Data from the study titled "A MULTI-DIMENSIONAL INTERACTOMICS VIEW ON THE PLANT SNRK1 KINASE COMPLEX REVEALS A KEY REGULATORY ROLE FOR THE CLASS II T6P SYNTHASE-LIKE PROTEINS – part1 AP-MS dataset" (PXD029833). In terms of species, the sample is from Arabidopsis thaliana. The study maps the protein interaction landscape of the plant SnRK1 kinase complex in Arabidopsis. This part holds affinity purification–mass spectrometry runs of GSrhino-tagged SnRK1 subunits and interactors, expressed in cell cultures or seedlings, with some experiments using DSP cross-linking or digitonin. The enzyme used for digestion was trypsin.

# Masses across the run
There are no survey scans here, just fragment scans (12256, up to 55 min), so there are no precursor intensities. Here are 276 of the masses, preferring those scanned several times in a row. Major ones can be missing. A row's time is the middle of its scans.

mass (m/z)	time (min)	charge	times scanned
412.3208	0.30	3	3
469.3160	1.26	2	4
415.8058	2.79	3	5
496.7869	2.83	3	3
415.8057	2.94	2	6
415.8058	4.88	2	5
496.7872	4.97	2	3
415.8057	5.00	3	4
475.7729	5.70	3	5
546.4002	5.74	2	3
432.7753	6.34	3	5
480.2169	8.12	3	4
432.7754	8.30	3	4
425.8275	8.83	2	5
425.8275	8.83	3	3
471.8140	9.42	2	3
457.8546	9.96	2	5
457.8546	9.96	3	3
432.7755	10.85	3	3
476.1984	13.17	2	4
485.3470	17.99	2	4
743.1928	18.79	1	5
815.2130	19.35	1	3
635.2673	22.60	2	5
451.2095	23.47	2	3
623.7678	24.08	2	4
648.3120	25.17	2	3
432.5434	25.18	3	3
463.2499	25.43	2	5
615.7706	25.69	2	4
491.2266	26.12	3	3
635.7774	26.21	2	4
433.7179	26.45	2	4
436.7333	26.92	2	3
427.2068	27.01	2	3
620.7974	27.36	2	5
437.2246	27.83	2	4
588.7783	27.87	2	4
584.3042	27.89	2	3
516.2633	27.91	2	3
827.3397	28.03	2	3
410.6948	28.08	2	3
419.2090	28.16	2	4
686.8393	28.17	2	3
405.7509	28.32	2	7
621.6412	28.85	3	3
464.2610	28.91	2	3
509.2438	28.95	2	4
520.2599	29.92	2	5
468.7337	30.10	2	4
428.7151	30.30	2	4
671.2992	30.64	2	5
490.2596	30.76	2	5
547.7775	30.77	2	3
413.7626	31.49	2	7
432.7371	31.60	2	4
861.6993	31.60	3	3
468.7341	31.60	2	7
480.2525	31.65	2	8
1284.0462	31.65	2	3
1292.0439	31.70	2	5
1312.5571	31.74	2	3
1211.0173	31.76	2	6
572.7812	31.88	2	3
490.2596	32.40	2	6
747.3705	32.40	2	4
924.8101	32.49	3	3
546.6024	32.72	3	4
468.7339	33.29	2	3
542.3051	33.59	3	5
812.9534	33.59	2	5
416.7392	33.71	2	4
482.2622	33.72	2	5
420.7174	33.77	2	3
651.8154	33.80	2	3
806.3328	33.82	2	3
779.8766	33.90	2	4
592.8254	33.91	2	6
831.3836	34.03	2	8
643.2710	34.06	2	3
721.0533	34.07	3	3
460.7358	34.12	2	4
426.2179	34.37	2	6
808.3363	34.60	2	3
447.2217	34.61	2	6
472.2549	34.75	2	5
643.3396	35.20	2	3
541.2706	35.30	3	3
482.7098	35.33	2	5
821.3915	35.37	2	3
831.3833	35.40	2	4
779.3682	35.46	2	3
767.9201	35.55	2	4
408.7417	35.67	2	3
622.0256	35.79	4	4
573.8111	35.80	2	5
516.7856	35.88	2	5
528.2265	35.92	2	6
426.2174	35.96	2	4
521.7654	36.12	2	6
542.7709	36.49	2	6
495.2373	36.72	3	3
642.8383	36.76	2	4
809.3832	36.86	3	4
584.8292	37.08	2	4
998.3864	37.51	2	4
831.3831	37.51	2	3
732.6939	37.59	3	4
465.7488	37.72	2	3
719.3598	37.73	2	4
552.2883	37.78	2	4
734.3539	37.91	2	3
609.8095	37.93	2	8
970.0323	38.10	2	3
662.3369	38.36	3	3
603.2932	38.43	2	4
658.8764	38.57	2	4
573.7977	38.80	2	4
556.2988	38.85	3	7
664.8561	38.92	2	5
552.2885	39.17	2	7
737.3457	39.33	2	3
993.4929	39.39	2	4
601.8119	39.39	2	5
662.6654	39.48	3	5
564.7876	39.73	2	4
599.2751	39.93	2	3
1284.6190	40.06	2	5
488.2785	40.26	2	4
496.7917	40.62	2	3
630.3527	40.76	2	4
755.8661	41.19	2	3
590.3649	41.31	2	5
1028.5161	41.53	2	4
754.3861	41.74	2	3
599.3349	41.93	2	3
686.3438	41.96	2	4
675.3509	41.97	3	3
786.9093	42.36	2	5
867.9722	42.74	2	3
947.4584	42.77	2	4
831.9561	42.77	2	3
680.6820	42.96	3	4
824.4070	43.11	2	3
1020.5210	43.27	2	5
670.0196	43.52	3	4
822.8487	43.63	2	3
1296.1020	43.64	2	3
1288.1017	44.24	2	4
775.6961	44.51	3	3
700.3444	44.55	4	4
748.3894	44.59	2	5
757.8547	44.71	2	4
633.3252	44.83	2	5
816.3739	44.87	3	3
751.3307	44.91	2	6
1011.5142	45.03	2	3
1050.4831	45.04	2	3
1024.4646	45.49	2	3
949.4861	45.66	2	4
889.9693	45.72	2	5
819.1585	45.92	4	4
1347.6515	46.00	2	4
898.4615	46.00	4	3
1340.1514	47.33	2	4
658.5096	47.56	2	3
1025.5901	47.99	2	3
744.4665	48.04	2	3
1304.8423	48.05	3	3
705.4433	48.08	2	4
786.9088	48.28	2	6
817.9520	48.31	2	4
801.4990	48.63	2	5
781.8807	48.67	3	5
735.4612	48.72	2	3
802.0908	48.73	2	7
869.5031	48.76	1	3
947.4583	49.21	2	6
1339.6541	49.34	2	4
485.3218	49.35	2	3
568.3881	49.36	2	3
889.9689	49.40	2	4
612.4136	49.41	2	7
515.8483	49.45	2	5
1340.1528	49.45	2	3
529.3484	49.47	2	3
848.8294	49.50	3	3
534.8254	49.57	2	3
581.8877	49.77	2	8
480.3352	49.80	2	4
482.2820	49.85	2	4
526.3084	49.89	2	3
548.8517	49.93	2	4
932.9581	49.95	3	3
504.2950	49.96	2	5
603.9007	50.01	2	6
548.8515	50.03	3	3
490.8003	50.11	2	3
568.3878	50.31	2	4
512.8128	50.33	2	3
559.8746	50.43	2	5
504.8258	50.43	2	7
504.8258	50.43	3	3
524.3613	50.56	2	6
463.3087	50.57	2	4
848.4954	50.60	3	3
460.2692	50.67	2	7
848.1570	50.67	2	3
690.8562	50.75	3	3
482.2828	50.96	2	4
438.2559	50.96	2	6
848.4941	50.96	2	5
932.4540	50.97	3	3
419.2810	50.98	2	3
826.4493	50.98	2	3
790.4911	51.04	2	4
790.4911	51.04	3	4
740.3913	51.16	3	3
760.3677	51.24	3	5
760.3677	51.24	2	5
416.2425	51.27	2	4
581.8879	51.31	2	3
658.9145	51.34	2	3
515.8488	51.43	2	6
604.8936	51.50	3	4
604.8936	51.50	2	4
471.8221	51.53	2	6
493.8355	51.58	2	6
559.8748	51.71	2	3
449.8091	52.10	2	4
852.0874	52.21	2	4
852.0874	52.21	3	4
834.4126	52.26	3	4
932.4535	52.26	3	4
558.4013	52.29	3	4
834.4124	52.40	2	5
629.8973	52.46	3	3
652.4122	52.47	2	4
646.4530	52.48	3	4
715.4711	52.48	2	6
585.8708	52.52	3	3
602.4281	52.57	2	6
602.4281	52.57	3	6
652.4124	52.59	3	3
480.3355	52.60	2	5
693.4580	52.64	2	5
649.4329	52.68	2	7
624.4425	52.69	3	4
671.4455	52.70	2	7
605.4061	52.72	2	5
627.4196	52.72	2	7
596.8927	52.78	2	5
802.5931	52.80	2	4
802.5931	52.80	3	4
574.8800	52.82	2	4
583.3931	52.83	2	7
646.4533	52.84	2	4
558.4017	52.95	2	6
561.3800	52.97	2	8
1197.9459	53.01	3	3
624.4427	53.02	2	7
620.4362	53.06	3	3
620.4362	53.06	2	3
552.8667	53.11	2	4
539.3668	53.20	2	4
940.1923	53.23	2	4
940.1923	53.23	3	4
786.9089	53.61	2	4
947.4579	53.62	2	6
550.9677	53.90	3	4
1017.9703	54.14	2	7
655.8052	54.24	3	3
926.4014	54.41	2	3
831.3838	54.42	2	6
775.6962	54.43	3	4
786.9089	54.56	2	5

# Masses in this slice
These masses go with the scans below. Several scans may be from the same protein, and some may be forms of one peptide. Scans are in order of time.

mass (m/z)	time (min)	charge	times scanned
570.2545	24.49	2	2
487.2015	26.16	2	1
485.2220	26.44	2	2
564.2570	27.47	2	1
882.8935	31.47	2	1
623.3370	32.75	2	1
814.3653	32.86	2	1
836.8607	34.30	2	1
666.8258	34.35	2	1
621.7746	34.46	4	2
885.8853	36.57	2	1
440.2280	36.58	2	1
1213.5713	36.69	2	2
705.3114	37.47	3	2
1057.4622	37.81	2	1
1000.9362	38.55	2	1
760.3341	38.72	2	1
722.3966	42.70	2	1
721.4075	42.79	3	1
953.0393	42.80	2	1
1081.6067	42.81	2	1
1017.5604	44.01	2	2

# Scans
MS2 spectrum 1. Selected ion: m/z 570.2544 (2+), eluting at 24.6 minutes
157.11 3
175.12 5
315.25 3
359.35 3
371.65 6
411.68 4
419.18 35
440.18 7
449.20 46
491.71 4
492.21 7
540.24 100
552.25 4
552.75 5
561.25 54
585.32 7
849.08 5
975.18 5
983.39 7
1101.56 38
Assignment: no peptide assigned

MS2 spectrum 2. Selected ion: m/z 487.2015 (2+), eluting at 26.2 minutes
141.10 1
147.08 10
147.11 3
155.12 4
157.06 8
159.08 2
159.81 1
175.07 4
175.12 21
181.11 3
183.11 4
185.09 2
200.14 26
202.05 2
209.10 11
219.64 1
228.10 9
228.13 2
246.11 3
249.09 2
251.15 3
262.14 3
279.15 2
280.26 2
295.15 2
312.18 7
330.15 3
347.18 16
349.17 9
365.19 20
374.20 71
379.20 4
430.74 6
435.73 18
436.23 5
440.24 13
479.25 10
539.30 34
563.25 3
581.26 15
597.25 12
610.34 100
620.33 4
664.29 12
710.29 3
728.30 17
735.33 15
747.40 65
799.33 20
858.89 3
Assignment: SSAM(+15.99)TMSDK, probability 80% or SSAMTM(+15.99)SDK, probability 15%
Protein: Probable alpha,alpha-trehalose-phosphate synthase [UDP-forming] 11 (TPS11, Q9ZV48)
Peaks accounted for (first sequence): 147.08: a2; 147.11: y1; 157.06: b2-H2O; 175.07: b2; 228.10: b3-H2O; 246.11: b3; 262.14: y2; 349.17: y3; 563.25: y5-H2O; 581.26: y5; 664.29: y6-CH4SO; 710.29: y6-H2O; 728.30: y6; 735.33: y7-CH4SO; 799.33: y7

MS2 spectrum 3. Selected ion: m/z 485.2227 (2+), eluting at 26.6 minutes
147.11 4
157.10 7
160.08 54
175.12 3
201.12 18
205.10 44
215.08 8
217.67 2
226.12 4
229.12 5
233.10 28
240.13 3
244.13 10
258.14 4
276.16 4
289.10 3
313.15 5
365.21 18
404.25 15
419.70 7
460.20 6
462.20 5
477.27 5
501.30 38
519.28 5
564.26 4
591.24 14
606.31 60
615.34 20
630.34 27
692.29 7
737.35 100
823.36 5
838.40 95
Assignment: MTMSDKEK, probability 99%
Protein: Probable alpha,alpha-trehalose-phosphate synthase [UDP-forming] 11 (TPS11, Q9ZV48)
Peaks accounted for: 147.11: y1; 205.10: a2; 215.08: b2-H2O; 233.10: b2; 244.13: int DK; 258.14: y2-H2O; 276.16: y2; 404.25: y3; 419.70: y7^2+; 460.20: int SDKE; 462.20: int MSDK; 519.28: y4; 606.31: y5; 737.35: y6; 838.40: y7

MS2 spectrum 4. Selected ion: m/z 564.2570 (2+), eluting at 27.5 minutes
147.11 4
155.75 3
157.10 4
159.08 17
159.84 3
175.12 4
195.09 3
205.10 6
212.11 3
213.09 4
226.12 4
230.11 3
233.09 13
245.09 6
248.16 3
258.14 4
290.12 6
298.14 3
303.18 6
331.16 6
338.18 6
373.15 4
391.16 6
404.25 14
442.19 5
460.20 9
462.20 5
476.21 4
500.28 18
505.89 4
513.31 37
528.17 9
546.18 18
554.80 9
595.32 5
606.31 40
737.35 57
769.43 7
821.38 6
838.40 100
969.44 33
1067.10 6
Relative to scan 3, this peptide measures about 158.07 Da heavier. Shared peaks include that scan's y1, y3, y5, y6 and y7. Moved by the same mass: scan 3's b2 to 391.16 (b4 here).
Assignment: SAMTMSDKEK, probability 99%
Protein: Probable alpha,alpha-trehalose-phosphate synthase [UDP-forming] 11 (TPS11, Q9ZV48)
Peaks accounted for: 147.11: y1; 159.08: b2; 205.10: int MT-CO; 233.09: int MT; 258.14: y2-H2O; 290.12: b3; 331.16: int SDK; 373.15: b4-H2O; 391.16: b4; 404.25: y3; 460.20: int SDKE; 462.20: int MSDK; 476.21: y8-H2O^2+; 606.31: y5; 737.35: y6; 838.40: y7; 969.44: y8

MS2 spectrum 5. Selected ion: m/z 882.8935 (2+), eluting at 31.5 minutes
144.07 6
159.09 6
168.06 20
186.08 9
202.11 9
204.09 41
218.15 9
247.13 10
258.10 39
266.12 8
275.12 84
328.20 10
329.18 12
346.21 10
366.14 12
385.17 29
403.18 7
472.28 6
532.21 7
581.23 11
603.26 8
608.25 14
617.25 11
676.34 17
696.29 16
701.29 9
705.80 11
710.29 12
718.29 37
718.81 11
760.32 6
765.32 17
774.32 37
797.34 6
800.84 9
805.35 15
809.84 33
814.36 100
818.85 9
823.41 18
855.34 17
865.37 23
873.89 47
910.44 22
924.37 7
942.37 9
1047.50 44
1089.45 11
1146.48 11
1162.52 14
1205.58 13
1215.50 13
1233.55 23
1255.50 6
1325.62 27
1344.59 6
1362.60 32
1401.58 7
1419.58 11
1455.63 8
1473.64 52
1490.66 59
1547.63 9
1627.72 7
Assignment: HHQEADHSFGSWQAK, probability 99%
Protein: Probable alpha,alpha-trehalose-phosphate synthase [UDP-forming] 11 (TPS11, Q9ZV48)
Peaks accounted for: 159.09: immonium W; 218.15: y2; 247.13: a2; 266.12: int HQ; 275.12: b2; 328.20: y3-H2O; 329.18: y3-NH3; 346.21: y3; 385.17: b3-H2O; 403.18: b3; 603.26: b5; 608.25: b11-H2O^2+; 617.25: b11^2+; 676.34: y6; 701.29: b12-H2O^2+; 710.29: b12^2+; 718.29: b6; 765.32: b13-H2O^2+; 774.32: b13^2+; 800.84: b14-H2O^2+; 805.35: y14-H2O^2+; 809.84: b14^2+; 814.36: y14^2+; 823.41: y7; 855.34: b7; 873.89: p-H2O^2+; 910.44: y8; 924.37: b8-H2O; 942.37: b8; 1047.50: y9; 1089.45: b9; 1146.48: b10; 1162.52: y10; 1215.50: b11-H2O; 1344.59: y12-H2O; 1362.60: y12; 1401.58: b12-H2O; 1419.58: b12; 1473.64: y13-NH3; 1490.66: y13; 1547.63: b13; 1627.72: y14

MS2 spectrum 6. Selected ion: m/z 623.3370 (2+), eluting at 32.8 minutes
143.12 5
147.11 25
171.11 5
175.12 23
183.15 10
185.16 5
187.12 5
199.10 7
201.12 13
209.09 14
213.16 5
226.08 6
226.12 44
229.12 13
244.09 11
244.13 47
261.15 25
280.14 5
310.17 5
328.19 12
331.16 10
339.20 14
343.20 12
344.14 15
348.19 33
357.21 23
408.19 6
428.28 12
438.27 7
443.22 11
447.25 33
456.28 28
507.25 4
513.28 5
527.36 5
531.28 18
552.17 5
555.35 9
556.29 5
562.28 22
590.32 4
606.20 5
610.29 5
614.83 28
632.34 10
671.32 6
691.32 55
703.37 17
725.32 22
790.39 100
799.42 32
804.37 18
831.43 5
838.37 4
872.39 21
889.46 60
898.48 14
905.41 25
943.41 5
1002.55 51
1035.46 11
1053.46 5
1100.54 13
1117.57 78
Assignment: KDLVVEDVSNK, probability 99%
Protein: hypothetical protein (AT9943_LOCUS16255, A0A7G2EZI5)
Peaks accounted for: 147.11: y1; 185.16: int LV-CO; 201.12: int DL-CO; 213.16: int LV; 226.12: b2-H2O; 229.12: int DL; 244.13: b2; 261.15: y2; 328.19: int DLV; 331.16: y3-NH3; 339.20: b3-H2O; 344.14: int VED; 348.19: y3; 357.21: b3; 428.28: a4; 438.27: b4-H2O; 443.22: int VVED; 447.25: y4; 456.28: b4; 527.36: a5; 555.35: b5; 562.28: y5; 614.83: p-NH3^2+; 691.32: y6; 790.39: y7; 799.42: b7; 889.46: y8; 898.48: b8; 1002.55: y9; 1100.54: y10-NH3; 1117.57: y10

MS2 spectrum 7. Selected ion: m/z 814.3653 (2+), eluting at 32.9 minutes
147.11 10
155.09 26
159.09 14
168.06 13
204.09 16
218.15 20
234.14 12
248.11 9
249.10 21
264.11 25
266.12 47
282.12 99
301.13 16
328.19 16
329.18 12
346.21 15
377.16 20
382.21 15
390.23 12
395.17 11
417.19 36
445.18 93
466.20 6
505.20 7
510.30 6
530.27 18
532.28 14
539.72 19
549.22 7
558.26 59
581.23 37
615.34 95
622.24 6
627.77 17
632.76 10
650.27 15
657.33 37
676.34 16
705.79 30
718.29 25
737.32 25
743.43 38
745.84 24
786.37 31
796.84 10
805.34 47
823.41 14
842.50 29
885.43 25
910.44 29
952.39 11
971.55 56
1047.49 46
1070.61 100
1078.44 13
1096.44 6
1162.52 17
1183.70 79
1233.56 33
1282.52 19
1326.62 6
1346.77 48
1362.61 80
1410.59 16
Against scan 5, this peptide measures about 137.06 Da lighter. Shared peaks include scan 5's y2, y3, y6, y7, y8, y9, y10 and y12. Moved by the same mass: scan 5's b3 to 266.12 (b2 here), b5 to 466.20 (b4 here), b6 to 581.23 (b5 here), b7 to 718.29 (b6 here), b9 to 952.39 (b8 here).
Assignment: HQEADHSFGSWQAK, probability 99%
Protein: Probable alpha,alpha-trehalose-phosphate synthase [UDP-forming] 11 (TPS11, Q9ZV48)
Peaks accounted for: 147.11: y1; 159.09: immonium W; 218.15: y2; 248.11: b2-H2O; 249.10: b2-NH3; 266.12: b2; 328.19: y3-H2O; 329.18: y3-NH3; 346.21: y3; 377.16: b3-H2O; 395.17: b3; 466.20: b4; 505.20: b9^2+; 532.28: y4; 539.72: b10-H2O^2+; 581.23: b5; 632.76: b11-H2O^2+; 676.34: y6; 705.79: b12^2+; 718.29: b6; 737.32: y13-NH3^2+; 745.84: y13^2+; 823.41: y7; 910.44: y8; 952.39: b8; 1047.49: y9; 1096.44: b10; 1162.52: y10; 1233.56: y11; 1282.52: b11; 1362.61: y12; 1410.59: b12

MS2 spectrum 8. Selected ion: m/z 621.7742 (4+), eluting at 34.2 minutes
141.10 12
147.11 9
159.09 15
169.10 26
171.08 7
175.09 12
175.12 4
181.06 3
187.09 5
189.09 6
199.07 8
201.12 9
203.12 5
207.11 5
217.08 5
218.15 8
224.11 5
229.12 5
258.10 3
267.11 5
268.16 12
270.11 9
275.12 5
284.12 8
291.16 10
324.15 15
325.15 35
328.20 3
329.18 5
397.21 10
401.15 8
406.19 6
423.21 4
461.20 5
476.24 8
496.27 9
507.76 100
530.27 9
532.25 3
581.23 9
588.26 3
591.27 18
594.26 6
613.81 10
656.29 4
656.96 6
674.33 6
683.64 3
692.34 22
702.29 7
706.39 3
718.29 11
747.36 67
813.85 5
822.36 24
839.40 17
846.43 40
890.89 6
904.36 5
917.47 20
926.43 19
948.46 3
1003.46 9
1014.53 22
Assignment: ESAMVWHHQEADHSFGSW(+15.99)QAK, probability 70% or none of these, probability 30%
Protein: Probable alpha,alpha-trehalose-phosphate synthase [UDP-forming] 11 (TPS11, Q9ZV48), if the peptide is right
Peaks accounted for: 147.11: y1; 159.09: immonium W; 189.09: a2; 199.07: b2-H2O; 201.12: y2-NH3; 217.08: b2; 218.15: y2; 270.11: b3-H2O; 328.20: y3-H2O; 329.18: y3-NH3; 401.15: b4-H2O; 423.21: int VWH; 461.20: int WHH; 530.27: y4-H2O; 532.25: y9^2+; 594.26: y15^3+; 656.29: y16^3+; 692.34: y6; 702.29: b12-H2O^2+; 813.85: y14-NH3^2+; 822.36: y14^2+; 839.40: y7; 890.89: y15^2+; 926.43: y8

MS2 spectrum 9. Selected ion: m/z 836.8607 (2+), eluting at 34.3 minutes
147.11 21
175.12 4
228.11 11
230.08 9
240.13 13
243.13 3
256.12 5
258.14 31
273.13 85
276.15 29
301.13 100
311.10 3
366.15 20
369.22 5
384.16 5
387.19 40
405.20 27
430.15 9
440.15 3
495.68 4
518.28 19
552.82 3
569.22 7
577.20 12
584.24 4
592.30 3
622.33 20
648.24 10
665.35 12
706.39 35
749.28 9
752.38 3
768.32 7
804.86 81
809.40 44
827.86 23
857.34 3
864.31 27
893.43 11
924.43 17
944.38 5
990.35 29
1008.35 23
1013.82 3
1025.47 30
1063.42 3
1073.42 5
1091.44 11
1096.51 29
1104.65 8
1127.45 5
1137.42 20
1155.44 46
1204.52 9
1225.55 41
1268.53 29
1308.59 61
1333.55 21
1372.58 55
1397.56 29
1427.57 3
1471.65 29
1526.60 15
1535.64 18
Assignment: HYM(+15.99)EATDGSFIEEK, probability 99%
Protein: Probable alpha,alpha-trehalose-phosphate synthase [UDP-forming] 11 (TPS11, Q9ZV48)
Peaks accounted for: 147.11: y1; 243.13: int IE; 258.14: y2-H2O; 273.13: a2; 276.15: y2; 301.13: b2; 311.10: int YM(+15.99); 384.16: b3-CH4SO; 387.19: y3-H2O; 405.20: y3; 430.15: b3-H2O; 440.15: int YM(+15.99)E; 495.68: b9-H2O^2+; 518.28: y4; 569.22: b10-H2O^2+; 577.20: b4; 584.24: b5-CH4SO; 648.24: b5; 665.35: y5; 749.28: b6; 752.38: y6; 768.32: y13^2+; 804.86: p-CH4SO^2+; 809.40: y7; 827.86: p-H2O^2+; 857.34: b8-CH4SO; 864.31: b7; 924.43: y8; 990.35: b9-H2O; 1008.35: b9; 1025.47: y9; 1091.44: b10-CH4SO; 1096.51: y10; 1137.42: b10-H2O; 1155.44: b10; 1204.52: b11-CH4SO; 1225.55: y11; 1268.53: b11; 1308.59: y12-CH4SO; 1372.58: y12; 1397.56: b12; 1471.65: y13-CH4SO; 1526.60: b13; 1535.64: y13

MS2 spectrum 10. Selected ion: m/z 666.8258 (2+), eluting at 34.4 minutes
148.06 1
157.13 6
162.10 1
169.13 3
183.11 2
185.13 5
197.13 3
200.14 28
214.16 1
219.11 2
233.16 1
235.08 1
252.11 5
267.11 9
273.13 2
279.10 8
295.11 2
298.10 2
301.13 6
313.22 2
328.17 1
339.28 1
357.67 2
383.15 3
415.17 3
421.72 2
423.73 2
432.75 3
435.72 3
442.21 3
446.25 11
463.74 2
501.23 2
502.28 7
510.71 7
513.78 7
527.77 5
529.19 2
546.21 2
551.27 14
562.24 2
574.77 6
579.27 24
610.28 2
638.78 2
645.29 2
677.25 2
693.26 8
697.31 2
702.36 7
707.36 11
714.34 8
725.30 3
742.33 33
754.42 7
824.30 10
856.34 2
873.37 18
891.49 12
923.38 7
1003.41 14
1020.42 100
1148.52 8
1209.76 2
Assignment: IAKPVMNHYME, probability 99%
Protein: Probable alpha,alpha-trehalose-phosphate synthase [UDP-forming] 11 (TPS11, Q9ZV48)
Peaks accounted for: 148.06: y1; 157.13: a2; 169.13: int PV-CO; 185.13: b2; 197.13: int PV; 200.14: int AK; 252.11: int NH; 267.11: int YM-CO; 273.13: int HY-CO; 279.10: y2; 295.11: int YM; 301.13: int HY; 313.22: b3; 328.17: int PVM; 383.15: int MNH; 415.17: int NHY; 442.21: int PVMN; 446.25: b8^2+; 510.71: y8^2+; 527.77: b9^2+; 546.21: int MNHY; 574.77: y9^2+; 579.27: int PVMNH; 610.28: y10^2+; 693.26: y5; 742.33: int PVMNHY; 754.42: b7; 824.30: y6; 891.49: b8; 923.38: y7; 1003.41: y8-NH3; 1020.42: y8; 1148.52: y9

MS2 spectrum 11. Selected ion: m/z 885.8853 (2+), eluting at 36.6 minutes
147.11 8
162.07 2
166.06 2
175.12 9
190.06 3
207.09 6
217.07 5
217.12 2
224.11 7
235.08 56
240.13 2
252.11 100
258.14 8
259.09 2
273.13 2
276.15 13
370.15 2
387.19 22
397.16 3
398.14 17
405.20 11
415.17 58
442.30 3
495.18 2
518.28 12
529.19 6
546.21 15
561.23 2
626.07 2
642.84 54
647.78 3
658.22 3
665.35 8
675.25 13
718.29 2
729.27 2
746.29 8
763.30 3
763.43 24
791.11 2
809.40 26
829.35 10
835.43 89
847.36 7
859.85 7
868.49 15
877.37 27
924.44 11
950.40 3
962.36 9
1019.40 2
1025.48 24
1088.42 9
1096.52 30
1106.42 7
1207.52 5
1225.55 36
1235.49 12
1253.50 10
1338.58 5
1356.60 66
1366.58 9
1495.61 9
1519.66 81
Against scan 9, the neutral mass is about 98.05 Da heavier. Recurring here: that scan's y2, y3, y4, y5, y7, y9, y10 and y11. Shifted by that mass: scan 9's b4 to 675.25 (b5 here), b5 to 746.29 (b6 here), b7 to 962.36 (b8 here), b9 to 1106.42 (b10 here), b11 to 1366.58 (b12 here).
Assignment: NHYMEATDGSFIEEK, probability 99%
Protein: Probable alpha,alpha-trehalose-phosphate synthase [UDP-forming] 11 (TPS11, Q9ZV48)
Peaks accounted for: 147.11: y1; 224.11: a2; 235.08: b2-NH3; 252.11: b2; 258.14: y2-H2O; 259.09: int EE; 276.15: y2; 387.19: y3-H2O; 397.16: b3-H2O; 398.14: b3-NH3; 405.20: y3; 415.17: b3; 518.28: y4; 529.19: b4-NH3; 546.21: b4; 658.22: b5-NH3; 665.35: y5; 675.25: b5; 729.27: b6-NH3; 746.29: b6; 809.40: y7; 877.37: p-NH3^2+; 962.36: b8; 1025.48: y9; 1088.42: b10-H2O; 1096.52: y10; 1106.42: b10; 1225.55: y11; 1338.58: y12-H2O; 1356.60: y12; 1366.58: b12; 1495.61: b13; 1519.66: y13

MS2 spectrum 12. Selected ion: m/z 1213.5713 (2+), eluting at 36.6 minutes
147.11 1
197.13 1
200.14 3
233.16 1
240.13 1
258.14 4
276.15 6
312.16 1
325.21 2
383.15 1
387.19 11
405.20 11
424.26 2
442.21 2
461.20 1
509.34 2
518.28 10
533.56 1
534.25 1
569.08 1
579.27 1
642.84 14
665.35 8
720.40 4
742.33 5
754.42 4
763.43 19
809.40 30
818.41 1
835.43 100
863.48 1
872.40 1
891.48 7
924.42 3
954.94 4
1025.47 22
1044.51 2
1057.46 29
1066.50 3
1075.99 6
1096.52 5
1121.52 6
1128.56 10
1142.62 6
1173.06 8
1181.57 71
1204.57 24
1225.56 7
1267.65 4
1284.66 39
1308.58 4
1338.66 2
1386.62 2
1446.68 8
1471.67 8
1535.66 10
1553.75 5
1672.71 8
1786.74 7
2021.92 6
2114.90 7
Compared with scan 9, this peptide measures about 753.42 Da heavier. Shared peaks include scan 9's y4, y5, y7, y8, y9, y10, y11 and y13. Shifted by that mass: that scan's b11 to 2021.92 (b18 here).
Assignment: IAKPVMNHYM(+15.99)EATDGSFIEEK, probability 99%
Protein: Probable alpha,alpha-trehalose-phosphate synthase [UDP-forming] 11 (TPS11, Q9ZV48)
Peaks accounted for: 147.11: y1; 197.13: int PV; 200.14: int AK; 258.14: y2-H2O; 276.15: y2; 383.15: int MNH; 387.19: y3-H2O; 405.20: y3; 442.21: int PVMN; 509.34: b5; 518.28: y4; 579.27: int PVMNH; 665.35: y5; 742.33: int PVMNHY; 754.42: b7; 809.40: y7; 872.40: b16-H2O^2+; 891.48: b8; 924.42: y8; 954.94: b17^2+; 1025.47: y9; 1057.46: y18^2+; 1075.99: b19^2+; 1096.52: y10; 1121.52: y19^2+; 1181.57: p-CH4SO^2+; 1204.57: p-H2O^2+; 1225.56: y11; 1308.58: y12-CH4SO; 1535.66: y13; 1672.71: y14; 1786.74: y15; 2021.92: b18

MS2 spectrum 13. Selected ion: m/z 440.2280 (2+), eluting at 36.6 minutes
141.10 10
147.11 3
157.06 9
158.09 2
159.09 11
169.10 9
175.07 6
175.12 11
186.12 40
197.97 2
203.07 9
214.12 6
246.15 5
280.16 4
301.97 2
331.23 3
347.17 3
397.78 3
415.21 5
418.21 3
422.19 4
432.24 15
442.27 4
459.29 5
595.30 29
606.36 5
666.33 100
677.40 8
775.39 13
Assignment: NVAYWAR, probability 99%
Protein: Probable alpha,alpha-trehalose-phosphate synthase [UDP-forming] 11 (TPS11, Q9ZV48)
Peaks accounted for: 158.09: y1-NH3; 159.09: immonium W; 175.12: y1; 186.12: a2; 214.12: b2; 246.15: y2; 415.21: y3-NH3; 432.24: y3; 595.30: y4; 666.33: y5

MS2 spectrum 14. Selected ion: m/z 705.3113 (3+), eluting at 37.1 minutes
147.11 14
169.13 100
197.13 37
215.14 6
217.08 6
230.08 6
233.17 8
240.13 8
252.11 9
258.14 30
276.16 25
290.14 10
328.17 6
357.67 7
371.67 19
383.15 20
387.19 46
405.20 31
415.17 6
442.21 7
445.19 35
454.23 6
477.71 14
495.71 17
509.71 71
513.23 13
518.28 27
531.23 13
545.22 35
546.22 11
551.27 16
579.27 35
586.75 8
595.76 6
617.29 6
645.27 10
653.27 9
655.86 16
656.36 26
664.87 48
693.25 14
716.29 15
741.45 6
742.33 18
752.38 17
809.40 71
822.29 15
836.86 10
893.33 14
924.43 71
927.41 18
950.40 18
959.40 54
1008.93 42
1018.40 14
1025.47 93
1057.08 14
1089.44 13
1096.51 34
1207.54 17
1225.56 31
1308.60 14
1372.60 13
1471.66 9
Against scan 12, the neutral mass is about 312.22 Da lighter. The peaks in common include that scan's y2, y3, y4, y7, y8, y9, y10 and y11. Moved by the same mass: that scan's b5 to 197.13 (b2 here), b7 to 442.21 (b4 here), b8 to 579.27 (b5 here).
Assignment: PVMNHYM(+15.99)EATDGSFIEEK, probability 99%
Protein: Probable alpha,alpha-trehalose-phosphate synthase [UDP-forming] 11 (TPS11, Q9ZV48)
Peaks accounted for: 147.11: y1; 169.13: a2; 197.13: b2; 217.08: int TD; 252.11: int NH; 258.14: y2-H2O; 276.16: y2; 290.14: b5^2+; 328.17: b3; 371.67: b6^2+; 383.15: int MNH; 387.19: y3-H2O; 405.20: y3; 415.17: int NHY; 442.21: b4; 445.19: b7^2+; 509.71: b8^2+; 518.28: y4; 545.22: b9^2+; 551.27: a5; 579.27: b5; 586.75: b10-H2O^2+; 595.76: b10^2+; 653.27: b11^2+; 716.29: b13-H2O^2+; 742.33: b6; 752.38: y6; 809.40: y7; 836.86: y14^2+; 924.43: y8; 927.41: y16-CH4SO^2+; 950.40: y16-H2O^2+; 959.40: y16^2+; 1008.93: y17^2+; 1018.40: b8; 1025.47: y9; 1089.44: b9; 1096.51: y10; 1207.54: y11-H2O; 1225.56: y11; 1372.60: y12; 1471.66: y13-CH4SO

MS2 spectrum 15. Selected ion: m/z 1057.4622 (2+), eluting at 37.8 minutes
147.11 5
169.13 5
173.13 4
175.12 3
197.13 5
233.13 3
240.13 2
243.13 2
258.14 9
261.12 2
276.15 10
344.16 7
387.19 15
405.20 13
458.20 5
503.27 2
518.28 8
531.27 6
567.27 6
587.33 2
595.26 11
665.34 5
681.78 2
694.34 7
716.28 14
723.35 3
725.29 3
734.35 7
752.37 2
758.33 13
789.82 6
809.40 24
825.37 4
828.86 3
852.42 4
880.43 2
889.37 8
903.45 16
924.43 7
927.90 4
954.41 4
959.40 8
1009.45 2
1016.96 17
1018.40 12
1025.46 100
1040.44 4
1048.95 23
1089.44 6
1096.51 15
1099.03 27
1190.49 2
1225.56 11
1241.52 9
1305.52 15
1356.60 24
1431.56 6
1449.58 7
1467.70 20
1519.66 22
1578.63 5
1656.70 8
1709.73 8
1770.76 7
The same neutral mass as scan 14, in a different charge state. A modification may sit on another residue here, which would move the fragments between the two sites. Shared peaks include scan 14's y4, y6, y7, y8, y9, y10, y11 and y16^2+.
Assignment: PVM(+15.99)NHYMEATDGSFIEEK, probability 99%
Protein: Probable alpha,alpha-trehalose-phosphate synthase [UDP-forming] 11 (TPS11, Q9ZV48)
Peaks accounted for: 147.11: y1; 169.13: a2; 197.13: b2; 243.13: int IE; 258.14: y2-H2O; 276.15: y2; 344.16: b3; 387.19: y3-H2O; 405.20: y3; 458.20: b4; 518.28: y4; 531.27: b5-CH4SO; 567.27: a5; 595.26: b5; 665.34: y5; 681.78: b12^2+; 716.28: b13-H2O^2+; 725.29: b13^2+; 752.37: y6; 758.33: b6; 789.82: b14-H2O^2+; 809.40: y7; 825.37: b7-CH4SO; 828.86: y14^2+; 889.37: b7; 924.43: y8; 954.41: b8-CH4SO; 959.40: y16^2+; 1018.40: b8; 1025.46: y9; 1048.95: p-NH3^2+; 1089.44: b9; 1096.51: y10; 1190.49: b10; 1225.56: y11; 1241.52: b11-CH4SO; 1305.52: b11; 1356.60: y12; 1431.56: b13-H2O; 1449.58: b13; 1519.66: y13; 1578.63: b14-H2O; 1656.70: y14; 1709.73: b15; 1770.76: y15

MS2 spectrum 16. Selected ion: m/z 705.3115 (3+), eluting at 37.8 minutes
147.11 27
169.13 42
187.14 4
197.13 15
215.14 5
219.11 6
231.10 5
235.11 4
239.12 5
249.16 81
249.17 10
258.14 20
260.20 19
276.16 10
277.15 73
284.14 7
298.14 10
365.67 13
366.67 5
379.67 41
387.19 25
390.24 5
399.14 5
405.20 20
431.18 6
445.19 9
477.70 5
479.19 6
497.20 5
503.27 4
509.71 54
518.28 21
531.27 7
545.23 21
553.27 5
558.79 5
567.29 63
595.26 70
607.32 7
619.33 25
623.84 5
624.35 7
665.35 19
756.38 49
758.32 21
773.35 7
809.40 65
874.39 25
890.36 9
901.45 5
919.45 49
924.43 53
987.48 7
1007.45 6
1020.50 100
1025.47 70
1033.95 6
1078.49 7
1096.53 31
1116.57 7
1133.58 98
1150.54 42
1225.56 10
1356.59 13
Same precursor as scan 14. A modification may sit on another residue here, which would move the fragments between the two sites. Shared peaks include scan 14's y2, y3, y4, y7, y8, y9, y10 and y11.
Assignment: PVM(+15.99)NHYMEATDGSFIEEK, probability 98%
Protein: Probable alpha,alpha-trehalose-phosphate synthase [UDP-forming] 11 (TPS11, Q9ZV48)
Peaks accounted for: 147.11: y1; 169.13: a2; 197.13: b2; 235.11: int SF; 258.14: y2-H2O; 276.16: y2; 298.14: b5^2+; 379.67: b6^2+; 387.19: y3-H2O; 399.14: int M(+15.99)NH; 405.20: y3; 445.19: b7^2+; 509.71: b8^2+; 518.28: y4; 531.27: b5-CH4SO; 545.23: b9^2+; 595.26: b5; 665.35: y5; 758.32: b6; 809.40: y7; 924.43: y8; 1025.47: y9; 1078.49: y10-H2O; 1096.53: y10; 1225.56: y11; 1356.59: y12

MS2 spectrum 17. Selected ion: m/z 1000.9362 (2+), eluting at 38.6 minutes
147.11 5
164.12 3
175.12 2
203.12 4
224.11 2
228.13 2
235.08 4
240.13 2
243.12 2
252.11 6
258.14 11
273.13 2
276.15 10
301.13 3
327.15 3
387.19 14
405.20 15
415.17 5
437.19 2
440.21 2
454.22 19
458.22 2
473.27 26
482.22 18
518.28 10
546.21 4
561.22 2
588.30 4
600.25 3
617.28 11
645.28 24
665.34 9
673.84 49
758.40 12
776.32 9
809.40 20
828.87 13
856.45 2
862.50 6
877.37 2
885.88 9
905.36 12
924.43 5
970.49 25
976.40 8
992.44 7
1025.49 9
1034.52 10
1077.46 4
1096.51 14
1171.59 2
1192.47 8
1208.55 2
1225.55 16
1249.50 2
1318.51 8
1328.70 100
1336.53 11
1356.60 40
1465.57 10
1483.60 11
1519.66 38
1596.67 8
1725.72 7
Compared with scan 11, the neutral mass is about 230.10 Da heavier. Recurring here: scan 11's y4, y5, y7, y9, y10, y11, y12 and y13. Moved by the same mass: scan 11's b2 to 482.22 (b4 here), b3 to 645.28 (b5 here), b4 to 776.32 (b6 here), b5 to 905.36 (b7 here), b6 to 976.40 (b8 here).
Assignment: VMNHYMEATDGSFIEEK, probability 99%
Protein: Probable alpha,alpha-trehalose-phosphate synthase [UDP-forming] 11 (TPS11, Q9ZV48)
Peaks accounted for: 147.11: y1; 203.12: a2; 224.11: int NH-CO; 252.11: int NH; 258.14: y2-H2O; 273.13: int HY-CO; 276.15: y2; 301.13: int HY; 327.15: b3-H2O; 387.19: y3-H2O; 405.20: y3; 415.17: int NHY; 454.22: a4; 482.22: b4; 518.28: y4; 546.21: int MNHY; 617.28: a5; 645.28: b5; 665.34: y5; 776.32: b6; 809.40: y7; 828.87: y14^2+; 877.37: y15-NH3^2+; 885.88: y15^2+; 905.36: b7; 924.43: y8; 976.40: b8; 992.44: p-NH3^2+; 1025.49: y9; 1077.46: b9; 1096.51: y10; 1192.47: b10; 1225.55: y11; 1249.50: b11; 1318.51: b12-H2O; 1336.53: b12; 1356.60: y12; 1465.57: b13-H2O; 1483.60: b13; 1519.66: y13; 1596.67: b14; 1725.72: b15

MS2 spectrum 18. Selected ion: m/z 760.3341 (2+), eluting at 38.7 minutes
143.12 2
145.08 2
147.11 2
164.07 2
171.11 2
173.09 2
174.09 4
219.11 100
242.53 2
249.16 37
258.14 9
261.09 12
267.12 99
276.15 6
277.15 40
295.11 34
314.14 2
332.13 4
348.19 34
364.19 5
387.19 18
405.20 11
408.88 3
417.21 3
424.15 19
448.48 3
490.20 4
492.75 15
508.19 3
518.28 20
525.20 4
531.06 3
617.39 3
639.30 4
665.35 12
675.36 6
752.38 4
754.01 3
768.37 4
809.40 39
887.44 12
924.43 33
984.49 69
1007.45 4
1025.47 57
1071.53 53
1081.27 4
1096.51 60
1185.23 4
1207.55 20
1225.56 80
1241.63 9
Against scan 11, the neutral mass is about 251.10 Da lighter. The peaks in common include that scan's y2, y3, y4, y5, y7, y9, y10 and y11. Moved by the same mass: scan 11's b4 to 295.11 (b2 here), b5 to 424.15 (b3 here).
Assignment: YMEATDGSFIEEK, probability 99%
Protein: Probable alpha,alpha-trehalose-phosphate synthase [UDP-forming] 11 (TPS11, Q9ZV48)
Peaks accounted for: 147.11: y1; 173.09: int AT; 258.14: y2-H2O; 261.09: int ME; 267.12: a2; 276.15: y2; 295.11: b2; 332.13: int MEA; 348.19: int SFI; 387.19: y3-H2O; 405.20: y3; 424.15: b3; 518.28: y4; 665.35: y5; 752.38: y6; 809.40: y7; 924.43: y8; 1007.45: y9-H2O; 1025.47: y9; 1096.51: y10; 1207.55: y11-H2O; 1225.56: y11

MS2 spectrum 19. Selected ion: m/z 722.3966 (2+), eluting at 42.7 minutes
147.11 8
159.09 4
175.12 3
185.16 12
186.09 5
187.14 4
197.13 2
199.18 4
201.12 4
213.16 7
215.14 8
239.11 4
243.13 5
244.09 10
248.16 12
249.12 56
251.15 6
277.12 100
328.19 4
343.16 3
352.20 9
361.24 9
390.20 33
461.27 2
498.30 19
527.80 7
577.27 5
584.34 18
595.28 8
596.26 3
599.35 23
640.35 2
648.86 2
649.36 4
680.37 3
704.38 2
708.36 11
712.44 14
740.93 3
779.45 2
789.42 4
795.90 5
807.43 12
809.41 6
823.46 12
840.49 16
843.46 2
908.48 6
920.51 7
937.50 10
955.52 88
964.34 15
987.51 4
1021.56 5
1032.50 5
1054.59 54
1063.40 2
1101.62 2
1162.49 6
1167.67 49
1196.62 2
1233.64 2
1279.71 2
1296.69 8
Assignment: FELVDQLTHLTK, probability 99%
Protein: Eukaryotic translation initiation factor 3 subunit C (TIF3C1, O49160)
Peaks accounted for: 147.11: y1; 185.16: int LV-CO; 187.14: int LT-CO; 197.13: int LT-H2O; 213.16: int LV; 215.14: int LT; 239.11: int TH; 243.13: int EL; 244.09: int DQ; 248.16: y2; 249.12: a2; 251.15: int HL; 277.12: b2; 328.19: int LVD; 343.16: int VDQ; 352.20: int LTH; 361.24: y3; 390.20: b3; 498.30: y4; 527.80: y9^2+; 584.34: y10^2+; 599.35: y5; 648.86: y11^2+; 712.44: y6; 823.46: y7-NH3; 840.49: y7; 937.50: y8-H2O; 955.52: y8; 1054.59: y9; 1167.67: y10; 1196.62: b10

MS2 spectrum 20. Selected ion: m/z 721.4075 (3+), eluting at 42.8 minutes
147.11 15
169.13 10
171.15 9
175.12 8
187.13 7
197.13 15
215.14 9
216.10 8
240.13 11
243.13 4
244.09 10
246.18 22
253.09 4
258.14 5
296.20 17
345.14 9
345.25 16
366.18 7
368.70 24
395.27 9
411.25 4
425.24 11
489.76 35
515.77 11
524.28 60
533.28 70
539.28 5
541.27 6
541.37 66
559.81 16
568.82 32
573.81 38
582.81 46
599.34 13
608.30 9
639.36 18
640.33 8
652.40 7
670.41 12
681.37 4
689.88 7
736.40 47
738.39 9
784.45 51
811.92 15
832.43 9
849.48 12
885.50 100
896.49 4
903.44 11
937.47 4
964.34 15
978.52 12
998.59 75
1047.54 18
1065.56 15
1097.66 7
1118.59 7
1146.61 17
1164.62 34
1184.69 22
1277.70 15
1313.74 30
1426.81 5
Assignment: KELLDHLESVLTNEPVVVK, probability 99%
Protein: Probable alpha,alpha-trehalose-phosphate synthase [UDP-forming] 11 (TPS11, Q9ZV48)
Peaks accounted for: 147.11: y1; 169.13: int PV-CO; 197.13: int PV; 215.14: int LT; 216.10: int TN; 240.13: b2-H2O; 243.13: int EL; 244.09: int NE; 246.18: y2; 253.09: int DH; 258.14: b2; 296.20: int PVV; 345.14: int TNE; 345.25: y3; 366.18: int LDH; 368.70: b6^2+; 395.27: int PVVV; 425.24: b7^2+; 489.76: b8^2+; 524.28: b9-H2O^2+; 533.28: b9^2+; 541.37: y5; 573.81: b10-H2O^2+; 582.81: b10^2+; 599.34: b5; 639.36: b11^2+; 652.40: y6-H2O; 670.41: y6; 681.37: b12-NH3^2+; 689.88: b12^2+; 736.40: b6; 738.39: b13-NH3^2+; 784.45: y7; 849.48: b7; 885.50: y8; 896.49: y16^2+; 978.52: b8; 998.59: y9; 1047.54: b9-H2O; 1065.56: b9; 1097.66: y10; 1146.61: b10-H2O; 1164.62: b10; 1184.69: y11; 1277.70: b11; 1313.74: y12; 1426.81: y13

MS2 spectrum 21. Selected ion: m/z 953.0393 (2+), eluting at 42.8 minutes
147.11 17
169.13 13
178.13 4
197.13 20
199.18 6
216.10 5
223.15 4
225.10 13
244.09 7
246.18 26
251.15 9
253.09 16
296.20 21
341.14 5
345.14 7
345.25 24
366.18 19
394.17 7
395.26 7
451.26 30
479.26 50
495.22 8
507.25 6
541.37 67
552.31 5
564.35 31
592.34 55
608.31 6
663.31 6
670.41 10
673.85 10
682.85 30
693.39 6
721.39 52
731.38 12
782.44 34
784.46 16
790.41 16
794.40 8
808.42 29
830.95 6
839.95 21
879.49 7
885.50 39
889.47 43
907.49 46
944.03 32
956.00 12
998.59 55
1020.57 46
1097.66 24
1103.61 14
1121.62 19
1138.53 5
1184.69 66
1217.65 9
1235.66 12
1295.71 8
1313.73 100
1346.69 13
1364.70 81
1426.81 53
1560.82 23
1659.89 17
Against scan 20, the neutral mass is about 257.14 Da lighter. The peaks in common include that scan's y6, y7, y8, y9, y10, y11, y12 and y13. Shifted by that mass: scan 20's b6 to 479.26 (b4 here), b7 to 592.34 (b5 here), b8 to 721.39 (b6 here), b9 to 808.42 (b7 here), b10 to 907.49 (b8 here).
Assignment: LLDHLESVLTNEPVVVK, probability 99%
Protein: Probable alpha,alpha-trehalose-phosphate synthase [UDP-forming] 11 (TPS11, Q9ZV48)
Peaks accounted for: 147.11: y1; 169.13: int PV-CO; 197.13: int PV; 199.18: a2; 216.10: int TN; 223.15: int HL-CO; 225.10: int DH-CO; 244.09: int NE; 246.18: y2; 251.15: int HL; 253.09: int DH; 296.20: int PVV; 341.14: int NEP; 345.14: int TNE; 345.25: y3; 366.18: int LDH; 395.26: int PVVV; 451.26: a4; 479.26: b4; 495.22: int DHLE; 541.37: y5; 552.31: b10-H2O^2+; 564.35: a5; 592.34: b5; 670.41: y6; 673.85: b12-H2O^2+; 682.85: b12^2+; 693.39: a6; 721.39: b6; 731.38: b13^2+; 782.44: y14^2+; 784.46: y7; 790.41: b7-H2O; 808.42: b7; 830.95: y15-H2O^2+; 839.95: y15^2+; 879.49: a8; 885.50: y8; 889.47: b8-H2O; 907.49: b8; 944.03: p-H2O^2+; 998.59: y9; 1020.57: b9; 1097.66: y10; 1103.61: b10-H2O; 1121.62: b10; 1184.69: y11; 1217.65: b11-H2O; 1235.66: b11; 1295.71: y12-H2O; 1313.73: y12; 1346.69: b12-H2O; 1364.70: b12; 1426.81: y13; 1560.82: b14; 1659.89: b15

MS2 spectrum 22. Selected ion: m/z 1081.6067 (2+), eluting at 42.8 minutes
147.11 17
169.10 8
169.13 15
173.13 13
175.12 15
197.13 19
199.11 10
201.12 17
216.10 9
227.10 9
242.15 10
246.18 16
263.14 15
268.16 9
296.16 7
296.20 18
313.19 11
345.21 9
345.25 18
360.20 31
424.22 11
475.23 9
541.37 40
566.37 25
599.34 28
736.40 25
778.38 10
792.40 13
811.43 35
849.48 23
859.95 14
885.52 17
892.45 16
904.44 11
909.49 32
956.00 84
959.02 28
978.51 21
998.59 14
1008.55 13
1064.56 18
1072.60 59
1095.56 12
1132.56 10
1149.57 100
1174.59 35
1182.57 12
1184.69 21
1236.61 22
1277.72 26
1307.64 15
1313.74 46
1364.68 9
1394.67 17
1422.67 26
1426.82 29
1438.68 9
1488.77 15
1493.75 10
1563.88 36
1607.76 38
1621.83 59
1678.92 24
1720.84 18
Same neutral mass as scan 20, at another charge and at about the same time. Shared peaks include scan 20's y2, y3, y5, y8, y9, y11, y12 and y13.
Assignment: KELLDHLESVLTNEPVVVK, probability 99%
Protein: Probable alpha,alpha-trehalose-phosphate synthase [UDP-forming] 11 (TPS11, Q9ZV48)
Peaks accounted for: 147.11: y1; 169.13: int PV-CO; 197.13: int PV; 199.11: int EP-CO; 216.10: int TN; 227.10: int EP; 246.18: y2; 296.20: int PVV; 345.25: y3; 541.37: y5; 599.34: b5; 736.40: b6; 811.43: b14^2+; 849.48: b7; 859.95: b15^2+; 885.52: y8; 909.49: b16^2+; 959.02: b17^2+; 978.51: b8; 998.59: y9; 1008.55: b18^2+; 1072.60: p-H2O^2+; 1184.69: y11; 1277.72: b11; 1313.74: y12; 1426.82: y13; 1563.88: y14; 1621.83: b14; 1678.92: y15

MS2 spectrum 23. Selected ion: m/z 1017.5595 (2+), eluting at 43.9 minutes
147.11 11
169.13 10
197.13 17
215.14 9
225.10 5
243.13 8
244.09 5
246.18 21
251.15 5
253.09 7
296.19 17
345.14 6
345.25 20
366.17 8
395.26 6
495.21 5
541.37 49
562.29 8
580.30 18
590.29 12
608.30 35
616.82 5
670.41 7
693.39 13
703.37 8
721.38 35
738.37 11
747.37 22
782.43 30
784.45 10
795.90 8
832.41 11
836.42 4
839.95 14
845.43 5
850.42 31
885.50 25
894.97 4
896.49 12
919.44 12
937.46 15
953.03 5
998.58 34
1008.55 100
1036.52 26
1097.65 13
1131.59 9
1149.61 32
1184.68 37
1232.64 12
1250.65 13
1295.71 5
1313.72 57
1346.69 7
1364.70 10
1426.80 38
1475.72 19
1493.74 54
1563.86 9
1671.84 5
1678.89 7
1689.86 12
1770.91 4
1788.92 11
Compared with scan 22, this peptide measures about 128.09 Da lighter. Recurring here: scan 22's y5, y8, y9, y11, y12, y13, y14 and y15. Moved by the same mass: that scan's b6 to 608.30 (b5 here), b7 to 721.38 (b6 here), b8 to 850.42 (b7 here), b11 to 1149.61 (b10 here), b14 to 1493.74 (b13 here).
Assignment: ELLDHLESVLTNEPVVVK, probability 99%
Protein: Probable alpha,alpha-trehalose-phosphate synthase [UDP-forming] 11 (TPS11, Q9ZV48)
Peaks accounted for: 147.11: y1; 169.13: int PV-CO; 197.13: int PV; 215.14: a2; 243.13: b2; 244.09: int NE; 246.18: y2; 251.15: int HL; 253.09: int DH; 296.19: int PVV; 345.14: int TNE; 345.25: y3; 366.17: int LDH; 395.26: int PVVV; 495.21: int DHLE; 541.37: y5; 580.30: a5; 590.29: b5-H2O; 608.30: b5; 616.82: b11-H2O^2+; 670.41: y6; 693.39: a6; 703.37: b6-H2O; 721.38: b6; 738.37: b13-H2O^2+; 747.37: b13^2+; 782.43: y14^2+; 784.45: y7; 795.90: b14^2+; 832.41: b7-H2O; 836.42: b15-H2O^2+; 839.95: y15^2+; 845.43: b15^2+; 850.42: b7; 885.50: y8; 894.97: b16^2+; 896.49: y16^2+; 919.44: b8-H2O; 937.46: b8; 953.03: y17^2+; 998.58: y9; 1008.55: p-H2O^2+; 1036.52: b9; 1097.65: y10; 1131.59: b10-H2O; 1149.61: b10; 1184.68: y11; 1232.64: b11-H2O; 1250.65: b11; 1295.71: y12-H2O; 1313.72: y12; 1346.69: b12-H2O; 1364.70: b12; 1426.80: y13; 1475.72: b13-H2O; 1493.74: b13; 1563.86: y14; 1671.84: b15-H2O; 1678.89: y15; 1689.86: b15; 1770.91: b16-H2O; 1788.92: b16

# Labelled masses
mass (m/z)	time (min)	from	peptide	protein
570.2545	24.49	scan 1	unassigned	-
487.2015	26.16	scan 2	SSAM(+15.99)TMSDK (site uncertain)	TPS11
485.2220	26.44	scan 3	MTMSDKEK	TPS11
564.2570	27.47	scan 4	SAMTMSDKEK	TPS11
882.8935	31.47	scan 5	HHQEADHSFGSWQAK	TPS11
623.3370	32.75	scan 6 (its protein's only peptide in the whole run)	KDLVVEDVSNK	hypothetical protein (A0A7G2EZI5) (rests on one peptide)
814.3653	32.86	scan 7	HQEADHSFGSWQAK	TPS11
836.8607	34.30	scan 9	HYM(+15.99)EATDGSFIEEK	TPS11
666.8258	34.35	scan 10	IAKPVMNHYME	TPS11
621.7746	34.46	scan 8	ESAMVWHHQEADHSFGSW(+15.99)QAK (uncertain)	TPS11, if the peptide is right
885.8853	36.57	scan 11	NHYMEATDGSFIEEK	TPS11
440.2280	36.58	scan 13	NVAYWAR	TPS11
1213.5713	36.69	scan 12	IAKPVMNHYM(+15.99)EATDGSFIEEK	TPS11
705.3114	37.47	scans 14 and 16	PVMNHYM(+15.99)EATDGSFIEEK	TPS11
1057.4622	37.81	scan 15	PVM(+15.99)NHYMEATDGSFIEEK	TPS11
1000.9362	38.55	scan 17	VMNHYMEATDGSFIEEK	TPS11
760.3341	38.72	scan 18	YMEATDGSFIEEK	TPS11
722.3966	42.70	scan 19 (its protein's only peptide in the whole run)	FELVDQLTHLTK	TIF3C1 (rests on one peptide)
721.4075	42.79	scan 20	KELLDHLESVLTNEPVVVK	TPS11
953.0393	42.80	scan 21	LLDHLESVLTNEPVVVK	TPS11
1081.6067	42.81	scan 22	KELLDHLESVLTNEPVVVK	TPS11
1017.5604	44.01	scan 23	ELLDHLESVLTNEPVVVK	TPS11

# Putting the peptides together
- Scans 2, 3, 4, 5, 7, 9, 10, 11, 12, 13, 14, 15, 16, 17, 18, 20, 21, 22 and 23: 16 peptides of Probable alpha,alpha-trehalose-phosphate synthase [UDP-forming] 11 (TPS11, Q9ZV48). These scans cover residues 499-509, 524-530, 676-696 and 703-735 of its 862 residues. Scan 8 may belong here too.